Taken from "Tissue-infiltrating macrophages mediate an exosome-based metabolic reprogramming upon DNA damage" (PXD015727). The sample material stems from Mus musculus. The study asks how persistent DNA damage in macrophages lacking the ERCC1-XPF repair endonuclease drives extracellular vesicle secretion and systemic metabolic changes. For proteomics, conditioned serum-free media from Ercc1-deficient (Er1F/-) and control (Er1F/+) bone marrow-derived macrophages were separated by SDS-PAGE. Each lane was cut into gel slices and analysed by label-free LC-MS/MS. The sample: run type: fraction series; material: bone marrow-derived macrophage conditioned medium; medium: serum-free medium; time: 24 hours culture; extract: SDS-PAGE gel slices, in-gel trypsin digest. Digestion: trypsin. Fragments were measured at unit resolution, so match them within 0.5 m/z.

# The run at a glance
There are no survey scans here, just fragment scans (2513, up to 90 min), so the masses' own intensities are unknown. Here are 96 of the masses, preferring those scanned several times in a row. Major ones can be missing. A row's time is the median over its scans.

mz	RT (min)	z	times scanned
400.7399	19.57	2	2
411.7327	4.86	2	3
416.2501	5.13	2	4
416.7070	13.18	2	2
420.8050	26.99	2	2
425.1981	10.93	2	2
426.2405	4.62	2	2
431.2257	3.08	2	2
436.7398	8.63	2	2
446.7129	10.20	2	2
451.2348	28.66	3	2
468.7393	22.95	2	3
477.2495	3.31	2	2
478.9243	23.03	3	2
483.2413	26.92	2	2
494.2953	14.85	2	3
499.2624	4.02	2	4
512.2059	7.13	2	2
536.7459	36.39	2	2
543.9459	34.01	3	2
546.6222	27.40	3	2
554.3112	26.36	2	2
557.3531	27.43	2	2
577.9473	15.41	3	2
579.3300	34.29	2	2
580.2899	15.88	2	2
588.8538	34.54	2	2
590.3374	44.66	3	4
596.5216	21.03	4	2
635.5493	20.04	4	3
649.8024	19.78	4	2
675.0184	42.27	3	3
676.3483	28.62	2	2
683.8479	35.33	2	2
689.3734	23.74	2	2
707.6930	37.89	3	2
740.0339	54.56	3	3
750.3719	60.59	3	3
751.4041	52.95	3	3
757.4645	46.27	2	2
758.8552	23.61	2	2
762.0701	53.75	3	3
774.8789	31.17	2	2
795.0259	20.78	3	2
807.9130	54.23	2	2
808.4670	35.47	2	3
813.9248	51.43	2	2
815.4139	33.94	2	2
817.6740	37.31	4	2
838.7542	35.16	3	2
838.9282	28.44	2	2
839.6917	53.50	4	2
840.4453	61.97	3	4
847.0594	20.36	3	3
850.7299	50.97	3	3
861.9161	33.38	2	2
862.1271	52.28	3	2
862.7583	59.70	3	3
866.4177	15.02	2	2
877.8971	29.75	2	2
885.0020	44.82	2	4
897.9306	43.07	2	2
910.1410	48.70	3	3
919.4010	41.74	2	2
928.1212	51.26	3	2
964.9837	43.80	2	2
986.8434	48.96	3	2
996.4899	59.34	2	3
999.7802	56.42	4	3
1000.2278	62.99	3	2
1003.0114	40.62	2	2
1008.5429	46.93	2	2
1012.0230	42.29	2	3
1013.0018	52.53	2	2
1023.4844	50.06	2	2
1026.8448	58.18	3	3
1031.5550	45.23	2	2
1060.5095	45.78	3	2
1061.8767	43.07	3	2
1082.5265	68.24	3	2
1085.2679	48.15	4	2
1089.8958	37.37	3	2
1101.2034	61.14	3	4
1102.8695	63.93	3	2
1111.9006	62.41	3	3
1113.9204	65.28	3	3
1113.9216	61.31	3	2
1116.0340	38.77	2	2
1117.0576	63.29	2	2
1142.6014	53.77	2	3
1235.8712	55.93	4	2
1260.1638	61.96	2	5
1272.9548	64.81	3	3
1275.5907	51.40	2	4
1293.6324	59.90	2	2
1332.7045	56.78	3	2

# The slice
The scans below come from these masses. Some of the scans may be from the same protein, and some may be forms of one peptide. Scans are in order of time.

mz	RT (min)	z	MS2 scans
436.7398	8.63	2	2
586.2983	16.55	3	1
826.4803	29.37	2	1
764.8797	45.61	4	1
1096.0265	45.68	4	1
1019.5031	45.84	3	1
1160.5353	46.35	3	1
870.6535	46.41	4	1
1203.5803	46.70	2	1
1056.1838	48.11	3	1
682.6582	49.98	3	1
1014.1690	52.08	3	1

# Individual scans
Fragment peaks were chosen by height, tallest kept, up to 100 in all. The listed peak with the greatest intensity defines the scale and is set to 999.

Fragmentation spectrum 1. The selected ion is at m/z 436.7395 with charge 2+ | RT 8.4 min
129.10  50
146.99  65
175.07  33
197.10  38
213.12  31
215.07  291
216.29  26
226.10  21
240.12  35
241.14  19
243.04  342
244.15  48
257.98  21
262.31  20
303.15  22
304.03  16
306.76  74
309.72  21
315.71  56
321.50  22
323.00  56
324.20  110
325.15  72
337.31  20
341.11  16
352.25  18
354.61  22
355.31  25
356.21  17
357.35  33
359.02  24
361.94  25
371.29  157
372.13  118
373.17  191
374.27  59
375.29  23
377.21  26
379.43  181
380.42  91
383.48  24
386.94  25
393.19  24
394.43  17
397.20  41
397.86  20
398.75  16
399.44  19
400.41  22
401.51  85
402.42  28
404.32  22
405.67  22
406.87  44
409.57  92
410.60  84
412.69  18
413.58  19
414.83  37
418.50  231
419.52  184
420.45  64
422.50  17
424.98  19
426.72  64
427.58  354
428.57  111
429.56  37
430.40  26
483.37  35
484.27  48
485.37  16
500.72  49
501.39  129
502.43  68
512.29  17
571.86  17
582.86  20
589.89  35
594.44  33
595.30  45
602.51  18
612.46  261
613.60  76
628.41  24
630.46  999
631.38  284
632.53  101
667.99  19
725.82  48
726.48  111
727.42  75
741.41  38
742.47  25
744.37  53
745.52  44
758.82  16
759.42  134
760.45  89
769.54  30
Best candidate: LEEKPEK (confidence 70%)
Fragment assignments: 146.99 [y1], 215.07 [a2], 243.04 [b2], 373.17 [y3], 374.27 [y3 M+1], 427.58 [p-H2O^2], 501.39 [y4], 612.46 [y5-H2O], 613.60 [y5-H2O M+1], 630.46 [y5], 631.38 [y5 M+1], 726.48 [b6], 741.41 [y6-H2O], 759.42 [y6]

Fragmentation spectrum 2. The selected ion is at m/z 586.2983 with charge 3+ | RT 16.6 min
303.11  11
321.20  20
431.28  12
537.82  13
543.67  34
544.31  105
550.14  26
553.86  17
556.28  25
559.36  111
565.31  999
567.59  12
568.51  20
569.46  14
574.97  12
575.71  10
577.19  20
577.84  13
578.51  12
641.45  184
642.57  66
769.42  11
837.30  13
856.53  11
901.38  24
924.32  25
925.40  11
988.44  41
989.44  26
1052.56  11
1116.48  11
Best candidate: M(ox)REM(ox)YSASKPLKGAR (confidence 90%)
Fragment assignments: 321.20 [y6^2], 544.31 [y5], 641.45 [y6], 642.57 [y6 M+1], 856.53 [y8], 901.38 [b7], 988.44 [b8], 989.44 [b8 M+1], 1116.48 [b9]

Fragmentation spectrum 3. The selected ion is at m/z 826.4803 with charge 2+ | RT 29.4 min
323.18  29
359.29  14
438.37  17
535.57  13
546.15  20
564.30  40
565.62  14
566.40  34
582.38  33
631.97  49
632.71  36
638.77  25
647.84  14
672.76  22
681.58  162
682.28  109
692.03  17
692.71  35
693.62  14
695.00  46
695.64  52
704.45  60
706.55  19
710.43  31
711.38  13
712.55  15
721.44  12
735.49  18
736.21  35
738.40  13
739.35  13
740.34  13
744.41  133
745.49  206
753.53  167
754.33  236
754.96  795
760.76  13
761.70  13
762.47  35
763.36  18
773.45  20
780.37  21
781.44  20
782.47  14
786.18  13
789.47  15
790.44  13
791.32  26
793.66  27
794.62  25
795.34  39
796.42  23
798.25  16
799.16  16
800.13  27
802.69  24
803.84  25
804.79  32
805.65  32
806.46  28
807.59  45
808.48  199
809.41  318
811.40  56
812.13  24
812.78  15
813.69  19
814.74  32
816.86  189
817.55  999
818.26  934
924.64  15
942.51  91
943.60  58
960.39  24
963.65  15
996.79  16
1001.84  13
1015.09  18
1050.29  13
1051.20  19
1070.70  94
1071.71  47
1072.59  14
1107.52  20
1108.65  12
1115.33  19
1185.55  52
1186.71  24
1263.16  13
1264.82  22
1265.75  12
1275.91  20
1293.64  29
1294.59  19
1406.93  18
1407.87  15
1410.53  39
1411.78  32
Best candidate: GSPPKDKHLFSVLVK (confidence 99%)
Fragment assignments: 564.30 [b6-H2O], 582.38 [b6], 682.28 [a7], 710.43 [b7], 711.38 [b7 M+1], 744.41 [b14-H2O^2], 745.49 [y13-H2O^2], 753.53 [b14^2], 754.33 [y13^2], 817.55 [p-H2O^2], 818.26 [p-NH3^2], 942.51 [y8], 943.60 [y8 M+1], 960.39 [b9], 1070.70 [y9], 1071.71 [y9 M+1], 1185.55 [y10], 1186.71 [y10 M+1], 1293.64 [b12], 1294.59 [b12 M+1]

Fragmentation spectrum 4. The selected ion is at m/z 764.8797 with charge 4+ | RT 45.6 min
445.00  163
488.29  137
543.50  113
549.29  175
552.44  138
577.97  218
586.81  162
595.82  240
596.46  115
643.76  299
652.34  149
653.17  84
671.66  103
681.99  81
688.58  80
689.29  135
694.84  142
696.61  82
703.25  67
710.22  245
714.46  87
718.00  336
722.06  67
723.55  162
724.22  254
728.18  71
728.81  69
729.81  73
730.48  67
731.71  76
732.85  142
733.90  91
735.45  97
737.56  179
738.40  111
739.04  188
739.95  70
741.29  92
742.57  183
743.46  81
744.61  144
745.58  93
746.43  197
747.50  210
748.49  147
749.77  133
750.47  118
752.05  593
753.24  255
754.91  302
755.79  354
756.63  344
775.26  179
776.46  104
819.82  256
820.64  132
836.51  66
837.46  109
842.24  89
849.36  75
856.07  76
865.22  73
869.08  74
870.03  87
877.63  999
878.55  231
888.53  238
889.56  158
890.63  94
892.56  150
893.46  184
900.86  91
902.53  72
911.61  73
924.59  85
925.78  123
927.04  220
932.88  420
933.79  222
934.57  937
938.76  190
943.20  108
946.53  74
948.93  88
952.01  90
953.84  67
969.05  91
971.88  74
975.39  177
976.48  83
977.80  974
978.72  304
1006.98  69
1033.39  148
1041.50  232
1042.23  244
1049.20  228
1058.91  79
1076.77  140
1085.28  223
Best candidate: SGYKIPELSQSLDYIQVM(ox)TYDLHDPK (confidence 99%)
Fragment assignments: 549.29 [b5], 724.22 [y6], 775.26 [b7], 776.46 [b7 M+1], 877.63 [y14^2], 888.53 [b8], 889.56 [b8 M+1], 975.39 [b9], 976.48 [b9 M+1], 977.80 [y16^2], 1041.50 [y17^2]

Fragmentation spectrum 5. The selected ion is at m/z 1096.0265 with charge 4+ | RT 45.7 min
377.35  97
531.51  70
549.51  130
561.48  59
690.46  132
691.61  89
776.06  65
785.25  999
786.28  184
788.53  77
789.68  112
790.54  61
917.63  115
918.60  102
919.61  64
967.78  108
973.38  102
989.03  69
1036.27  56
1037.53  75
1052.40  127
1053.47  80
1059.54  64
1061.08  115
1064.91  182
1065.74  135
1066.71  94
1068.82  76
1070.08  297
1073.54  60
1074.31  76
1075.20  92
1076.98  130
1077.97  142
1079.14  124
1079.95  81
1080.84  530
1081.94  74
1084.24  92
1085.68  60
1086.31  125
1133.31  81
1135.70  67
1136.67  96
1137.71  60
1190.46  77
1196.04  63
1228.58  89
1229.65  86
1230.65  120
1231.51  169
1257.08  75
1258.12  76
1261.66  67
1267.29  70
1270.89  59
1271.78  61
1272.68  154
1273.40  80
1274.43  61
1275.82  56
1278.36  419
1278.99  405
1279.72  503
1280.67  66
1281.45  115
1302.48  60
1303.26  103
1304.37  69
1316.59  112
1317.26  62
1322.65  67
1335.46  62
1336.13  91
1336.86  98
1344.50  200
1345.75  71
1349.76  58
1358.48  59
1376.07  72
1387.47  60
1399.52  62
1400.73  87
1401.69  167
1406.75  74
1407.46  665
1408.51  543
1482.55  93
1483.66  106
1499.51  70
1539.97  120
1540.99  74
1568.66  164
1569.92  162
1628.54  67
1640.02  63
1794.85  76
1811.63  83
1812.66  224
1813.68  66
Compared with scan 4, this peptide measures about 1324.59 Da heavier. Recurring here: that scan's b5. Moved by the same mass, divided by the ion's charge: that scan's y14^2 to 1539.97 (y26^2 here), y16^2 to 1640.02 (y28^2 here).
Best candidate: SGYKIPELSQSLDYIQVM(ox)TYDLHDPKDGYTGENSPLYK (confidence 90%)
Fragment assignments: 549.51 [b5], 785.25 [y14^2], 967.78 [y17^2], 1190.46 [b11], 1228.58 [y11], 1229.65 [y11 M+1], 1230.65 [y21^2], 1278.36 [y33^3], 1279.72 [y22^2], 1281.45 [b22^2], 1344.50 [y23^2], 1349.76 [b23^2], 1400.73 [y24^2 or b13-H2O], 1401.69 [b13-NH3], 1407.46 [b24^2], 1482.55 [y25^2], 1539.97 [y26^2], 1568.66 [y14], 1640.02 [y28^2]

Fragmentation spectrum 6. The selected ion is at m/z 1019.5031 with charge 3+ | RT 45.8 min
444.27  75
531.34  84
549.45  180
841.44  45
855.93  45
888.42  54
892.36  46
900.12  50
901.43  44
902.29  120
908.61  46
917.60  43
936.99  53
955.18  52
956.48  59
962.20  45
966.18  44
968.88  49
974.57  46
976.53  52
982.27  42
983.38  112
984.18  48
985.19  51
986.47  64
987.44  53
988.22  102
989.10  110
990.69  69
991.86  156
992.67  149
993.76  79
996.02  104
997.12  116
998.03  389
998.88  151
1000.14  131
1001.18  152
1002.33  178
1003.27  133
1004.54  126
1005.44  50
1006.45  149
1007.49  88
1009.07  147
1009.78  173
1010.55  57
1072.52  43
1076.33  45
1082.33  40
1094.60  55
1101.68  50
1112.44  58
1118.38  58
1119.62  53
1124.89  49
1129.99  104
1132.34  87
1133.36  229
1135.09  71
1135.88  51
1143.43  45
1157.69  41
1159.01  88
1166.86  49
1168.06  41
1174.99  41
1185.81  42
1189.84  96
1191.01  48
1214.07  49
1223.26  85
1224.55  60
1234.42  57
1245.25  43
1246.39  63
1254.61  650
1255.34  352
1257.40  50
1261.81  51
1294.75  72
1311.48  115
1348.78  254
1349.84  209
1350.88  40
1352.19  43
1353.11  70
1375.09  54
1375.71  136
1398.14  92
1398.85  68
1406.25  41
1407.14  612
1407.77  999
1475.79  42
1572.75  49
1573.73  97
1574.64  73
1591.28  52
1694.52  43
Best candidate: SGYKIPELSQSLDYIQVM(ox)TYDLHDPK (confidence 98%)
Fragment assignments: 531.34 [b5-H2O], 549.45 [b5], 888.42 [b8], 1224.55 [b21^2], 1254.61 [y21^2], 1311.48 [y22^2], 1398.14 [b24-H2O^2], 1407.14 [b24^2], 1475.79 [y12]

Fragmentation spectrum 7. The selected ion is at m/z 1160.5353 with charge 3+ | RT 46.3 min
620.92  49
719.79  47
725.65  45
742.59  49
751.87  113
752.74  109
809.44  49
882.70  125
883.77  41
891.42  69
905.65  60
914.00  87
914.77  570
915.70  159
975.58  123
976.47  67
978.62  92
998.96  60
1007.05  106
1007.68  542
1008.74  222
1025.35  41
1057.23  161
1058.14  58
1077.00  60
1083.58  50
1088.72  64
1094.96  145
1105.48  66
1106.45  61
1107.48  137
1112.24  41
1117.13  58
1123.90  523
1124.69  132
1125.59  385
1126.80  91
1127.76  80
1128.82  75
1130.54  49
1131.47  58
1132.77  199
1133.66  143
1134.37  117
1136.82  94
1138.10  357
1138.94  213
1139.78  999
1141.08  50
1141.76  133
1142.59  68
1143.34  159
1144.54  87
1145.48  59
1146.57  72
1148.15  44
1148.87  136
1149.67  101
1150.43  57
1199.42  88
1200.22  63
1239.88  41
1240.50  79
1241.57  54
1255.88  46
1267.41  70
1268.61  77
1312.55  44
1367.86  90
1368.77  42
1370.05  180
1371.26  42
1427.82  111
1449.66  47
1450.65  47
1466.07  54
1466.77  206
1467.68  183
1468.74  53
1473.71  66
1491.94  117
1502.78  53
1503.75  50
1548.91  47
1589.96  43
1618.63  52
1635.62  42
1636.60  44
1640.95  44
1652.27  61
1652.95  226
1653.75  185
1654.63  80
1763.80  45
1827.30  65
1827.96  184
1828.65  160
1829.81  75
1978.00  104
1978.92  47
Best candidate: AQWLKDNNLGGAVVWPLDM(ox)DDFSGSFC(cam)HQR (confidence 99%)
Fragment assignments: 620.92 [y10^2], 742.59 [b6], 751.87 [y12^2], 809.44 [y13^2], 891.42 [y7], 914.77 [y15^2], 978.62 [y8], 1007.68 [y16^2], 1057.23 [y17^2], 1083.58 [b9], 1107.48 [y9-H2O], 1125.59 [y9], 1199.42 [y21^2], 1240.50 [y10], 1241.57 [y10 M+1], 1255.88 [y22^2], 1268.61 [b12], 1367.86 [b13], 1368.77 [b13 M+1], 1370.05 [y24^2], 1466.77 [b14], 1467.68 [b14 M+1], 1502.78 [y12], 1503.75 [y12 M+1], 1640.95 [y28^2], 1652.95 [b15], 1827.96 [y15], 1978.00 [b18], 1978.92 [b18 M+1]

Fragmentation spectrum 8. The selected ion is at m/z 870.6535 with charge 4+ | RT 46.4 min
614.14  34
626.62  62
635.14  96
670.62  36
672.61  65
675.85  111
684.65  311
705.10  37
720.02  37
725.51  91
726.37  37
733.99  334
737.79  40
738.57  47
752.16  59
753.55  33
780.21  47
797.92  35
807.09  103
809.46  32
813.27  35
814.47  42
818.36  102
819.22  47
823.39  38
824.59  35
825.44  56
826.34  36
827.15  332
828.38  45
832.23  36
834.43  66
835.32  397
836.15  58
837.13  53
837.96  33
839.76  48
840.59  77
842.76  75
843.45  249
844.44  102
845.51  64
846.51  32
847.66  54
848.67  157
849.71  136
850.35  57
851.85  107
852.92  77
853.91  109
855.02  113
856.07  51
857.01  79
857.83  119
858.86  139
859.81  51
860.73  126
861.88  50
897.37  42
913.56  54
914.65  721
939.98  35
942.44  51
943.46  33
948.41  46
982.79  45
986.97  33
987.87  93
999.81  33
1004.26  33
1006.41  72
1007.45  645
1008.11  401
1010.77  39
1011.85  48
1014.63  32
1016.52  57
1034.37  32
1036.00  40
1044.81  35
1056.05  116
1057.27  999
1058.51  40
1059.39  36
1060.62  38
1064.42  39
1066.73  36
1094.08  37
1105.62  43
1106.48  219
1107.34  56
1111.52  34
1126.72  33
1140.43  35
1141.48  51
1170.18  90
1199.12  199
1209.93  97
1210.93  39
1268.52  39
Same neutral mass as scan 7, at another charge and at about the same time. Shared peaks include scan 7's y15^2, y16^2, y17^2 and y21^2.
Best candidate: AQWLKDNNLGGAVVWPLDM(ox)DDFSGSFC(cam)HQR (confidence 90%)
Fragment assignments: 635.14 [b12^2], 684.65 [b13^2], 733.99 [b14^2], 827.15 [b15^2], 834.43 [y6], 914.65 [y15^2], 1007.45 [y16^2], 1057.27 [y17^2], 1106.48 [y18^2], 1199.12 [y21^2]

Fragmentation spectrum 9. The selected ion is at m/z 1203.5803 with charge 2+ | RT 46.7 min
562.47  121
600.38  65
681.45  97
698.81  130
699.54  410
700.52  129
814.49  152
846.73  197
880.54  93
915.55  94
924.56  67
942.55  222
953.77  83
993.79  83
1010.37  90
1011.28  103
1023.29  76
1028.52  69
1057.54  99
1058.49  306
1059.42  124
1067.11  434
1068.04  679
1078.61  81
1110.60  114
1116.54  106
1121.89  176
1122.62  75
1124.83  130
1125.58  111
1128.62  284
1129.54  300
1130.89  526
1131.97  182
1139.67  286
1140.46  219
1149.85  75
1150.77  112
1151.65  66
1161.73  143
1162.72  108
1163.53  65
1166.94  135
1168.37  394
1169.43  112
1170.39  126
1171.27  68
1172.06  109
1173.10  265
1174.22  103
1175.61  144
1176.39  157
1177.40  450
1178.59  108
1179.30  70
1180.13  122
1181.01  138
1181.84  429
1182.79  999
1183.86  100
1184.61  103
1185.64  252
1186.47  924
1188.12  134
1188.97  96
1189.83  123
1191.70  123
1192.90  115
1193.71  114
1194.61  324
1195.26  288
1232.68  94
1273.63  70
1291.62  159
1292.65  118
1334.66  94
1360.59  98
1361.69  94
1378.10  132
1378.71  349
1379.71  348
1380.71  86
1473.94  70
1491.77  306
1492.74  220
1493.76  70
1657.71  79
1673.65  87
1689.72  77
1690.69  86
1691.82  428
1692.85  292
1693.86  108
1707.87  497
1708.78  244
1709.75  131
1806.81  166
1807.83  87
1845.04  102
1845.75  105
Best candidate: SADLNVDSIISYWKDHGAASEK (confidence 99%)
Fragment assignments: 562.47 [y6], 600.38 [b6], 699.54 [y7], 700.52 [y7 M+1], 814.49 [y8], 846.73 [y15^2], 915.55 [b9], 924.56 [y9-H2O], 942.55 [y9], 953.77 [y17^2], 1028.52 [b10], 1067.11 [y19^2], 1110.60 [y10-H2O], 1124.83 [y20^2], 1128.62 [y10], 1130.89 [b21^2], 1194.61 [p-H2O^2], 1273.63 [y11-H2O], 1291.62 [y11], 1292.65 [y11 M+1], 1378.71 [y12], 1379.71 [y12 M+1], 1473.94 [y13-H2O], 1491.77 [y13], 1492.74 [y13 M+1], 1691.82 [y15], 1692.85 [y15 M+1], 1707.87 [b15], 1708.78 [b15 M+1], 1806.81 [y16], 1807.83 [y16 M+1], 1845.04 [b16]

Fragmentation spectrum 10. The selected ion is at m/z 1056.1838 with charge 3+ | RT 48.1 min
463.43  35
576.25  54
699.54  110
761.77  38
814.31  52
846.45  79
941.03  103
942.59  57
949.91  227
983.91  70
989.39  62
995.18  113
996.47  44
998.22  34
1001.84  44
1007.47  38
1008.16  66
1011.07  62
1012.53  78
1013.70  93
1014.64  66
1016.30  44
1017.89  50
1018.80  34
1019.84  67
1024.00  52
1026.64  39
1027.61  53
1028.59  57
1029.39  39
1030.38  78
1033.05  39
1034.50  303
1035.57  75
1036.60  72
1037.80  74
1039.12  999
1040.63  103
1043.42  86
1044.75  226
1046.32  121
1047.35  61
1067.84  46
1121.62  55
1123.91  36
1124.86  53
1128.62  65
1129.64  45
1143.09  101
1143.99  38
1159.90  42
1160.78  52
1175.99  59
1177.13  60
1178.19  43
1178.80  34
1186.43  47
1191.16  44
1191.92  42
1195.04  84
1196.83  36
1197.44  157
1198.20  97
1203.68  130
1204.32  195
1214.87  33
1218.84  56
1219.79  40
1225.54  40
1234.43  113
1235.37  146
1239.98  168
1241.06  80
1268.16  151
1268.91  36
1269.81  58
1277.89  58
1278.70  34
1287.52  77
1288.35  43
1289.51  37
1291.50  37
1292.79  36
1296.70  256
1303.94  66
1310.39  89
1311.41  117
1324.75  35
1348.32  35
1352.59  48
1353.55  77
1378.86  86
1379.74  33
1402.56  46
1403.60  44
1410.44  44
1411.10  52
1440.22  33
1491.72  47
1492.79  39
Against scan 9, this peptide measures about 760.38 Da heavier. Recurring here: scan 9's y7, y9, y10 and y12.
Best candidate: SPYDIGKSADLNVDSIISYWKDHGAASEK (confidence 99%)
Fragment assignments: 463.43 [b4], 699.54 [y7], 942.59 [y9], 995.18 [y27^3], 1034.50 [b10], 1035.57 [b10 M+1], 1128.62 [y10], 1203.68 [y22^2], 1378.86 [y12], 1379.74 [y12 M+1], 1410.44 [y26^2]

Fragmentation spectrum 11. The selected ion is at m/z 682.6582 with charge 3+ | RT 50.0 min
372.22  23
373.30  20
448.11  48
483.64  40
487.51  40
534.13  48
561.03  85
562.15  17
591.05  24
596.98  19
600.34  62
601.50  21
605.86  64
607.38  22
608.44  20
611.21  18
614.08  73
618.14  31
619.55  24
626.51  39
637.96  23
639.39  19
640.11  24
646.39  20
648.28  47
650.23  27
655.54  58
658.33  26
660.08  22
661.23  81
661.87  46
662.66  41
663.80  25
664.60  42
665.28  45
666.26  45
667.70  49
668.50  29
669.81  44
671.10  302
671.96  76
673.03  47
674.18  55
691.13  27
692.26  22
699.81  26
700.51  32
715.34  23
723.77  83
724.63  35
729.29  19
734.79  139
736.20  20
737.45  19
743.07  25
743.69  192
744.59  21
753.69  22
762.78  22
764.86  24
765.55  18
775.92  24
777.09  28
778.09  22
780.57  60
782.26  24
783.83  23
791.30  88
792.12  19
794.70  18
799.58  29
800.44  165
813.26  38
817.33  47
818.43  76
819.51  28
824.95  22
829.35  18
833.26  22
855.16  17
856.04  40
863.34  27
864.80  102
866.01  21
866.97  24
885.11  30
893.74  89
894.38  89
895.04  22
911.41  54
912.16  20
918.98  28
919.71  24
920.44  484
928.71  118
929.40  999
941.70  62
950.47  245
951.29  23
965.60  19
Best candidate: EGVYEGAC(cam)LSDETHIPIR (confidence 90%)
Fragment assignments: 671.10 [y11^2], 734.79 [y13^2]

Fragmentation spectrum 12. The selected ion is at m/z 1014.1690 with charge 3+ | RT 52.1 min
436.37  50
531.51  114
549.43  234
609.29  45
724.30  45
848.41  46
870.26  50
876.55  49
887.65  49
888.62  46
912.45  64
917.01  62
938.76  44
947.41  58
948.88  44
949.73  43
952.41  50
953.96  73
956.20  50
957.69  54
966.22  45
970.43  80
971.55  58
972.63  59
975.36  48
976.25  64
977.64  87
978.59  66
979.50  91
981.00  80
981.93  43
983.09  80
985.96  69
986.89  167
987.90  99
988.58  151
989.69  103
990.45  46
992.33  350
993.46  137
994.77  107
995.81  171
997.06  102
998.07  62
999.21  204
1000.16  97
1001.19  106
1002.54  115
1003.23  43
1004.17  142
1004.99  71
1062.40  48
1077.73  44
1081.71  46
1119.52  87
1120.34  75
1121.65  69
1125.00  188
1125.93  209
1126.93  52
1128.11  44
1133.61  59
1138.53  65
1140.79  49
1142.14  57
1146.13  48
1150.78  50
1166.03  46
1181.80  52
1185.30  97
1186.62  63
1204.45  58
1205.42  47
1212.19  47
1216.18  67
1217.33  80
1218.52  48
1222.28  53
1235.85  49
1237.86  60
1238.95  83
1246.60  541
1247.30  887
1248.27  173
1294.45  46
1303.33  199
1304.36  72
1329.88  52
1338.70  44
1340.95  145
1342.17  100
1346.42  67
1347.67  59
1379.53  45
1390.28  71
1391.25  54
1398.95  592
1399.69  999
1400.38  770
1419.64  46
Relative to scan 6, the neutral mass is about 16.00 Da lighter. The peaks in common include scan 6's b5. Shifted by that mass, divided by the ion's charge: that scan's b24^2 to 1398.95, y21^2 to 1246.60, y22^2 to 1303.33.
Best candidate: SGYKIPELSQSLDYIQVMTYDLHDPK (confidence 99%)
Fragment assignments: 436.37 [b4], 531.51 [b5-H2O], 549.43 [b5], 609.29 [y5], 724.30 [y6], 887.65 [y7], 988.58 [y8], 989.69 [y8 M+1], 1119.52 [y9], 1120.34 [y9 M+1], 1133.61 [y19^2], 1246.60 [y21^2], 1303.33 [y22^2], 1398.95 [b24^2]

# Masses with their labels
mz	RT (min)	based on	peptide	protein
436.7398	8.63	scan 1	LEEKPEK (uncertain)	-
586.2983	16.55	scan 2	M(ox)REM(ox)YSASKPLKGAR	Ahcy
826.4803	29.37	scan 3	GSPPKDKHLFSVLVK	Chil3
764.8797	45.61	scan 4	SGYKIPELSQSLDYIQVM(ox)TYDLHDPK	Chil3 (or a close relative)
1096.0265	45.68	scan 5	SGYKIPELSQSLDYIQVM(ox)TYDLHDPKDGYTGENSPLYK	Chil3
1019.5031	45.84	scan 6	SGYKIPELSQSLDYIQVM(ox)TYDLHDPK	Chil3 (or a close relative)
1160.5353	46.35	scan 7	AQWLKDNNLGGAVVWPLDM(ox)DDFSGSFC(cam)HQR	Chil3
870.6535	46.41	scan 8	AQWLKDNNLGGAVVWPLDM(ox)DDFSGSFC(cam)HQR	Chil3
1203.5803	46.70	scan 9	SADLNVDSIISYWKDHGAASEK	Chil3
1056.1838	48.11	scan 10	SPYDIGKSADLNVDSIISYWKDHGAASEK	Chil3
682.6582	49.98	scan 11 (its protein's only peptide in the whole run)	EGVYEGAC(cam)LSDETHIPIR	Rp1 (rests on one peptide)
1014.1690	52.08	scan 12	SGYKIPELSQSLDYIQVMTYDLHDPK	Chil3 (or a close relative)

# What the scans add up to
- Scans 3, 4, 5, 6, 7, 8, 9, 10 and 12: 6 peptides of Chitinase-like protein 3 (Chil3, O35744). These scans cover residues 146-160, 193-259 and 346-375 of its 398 residues. 1 of the peptides could also come from a close relative.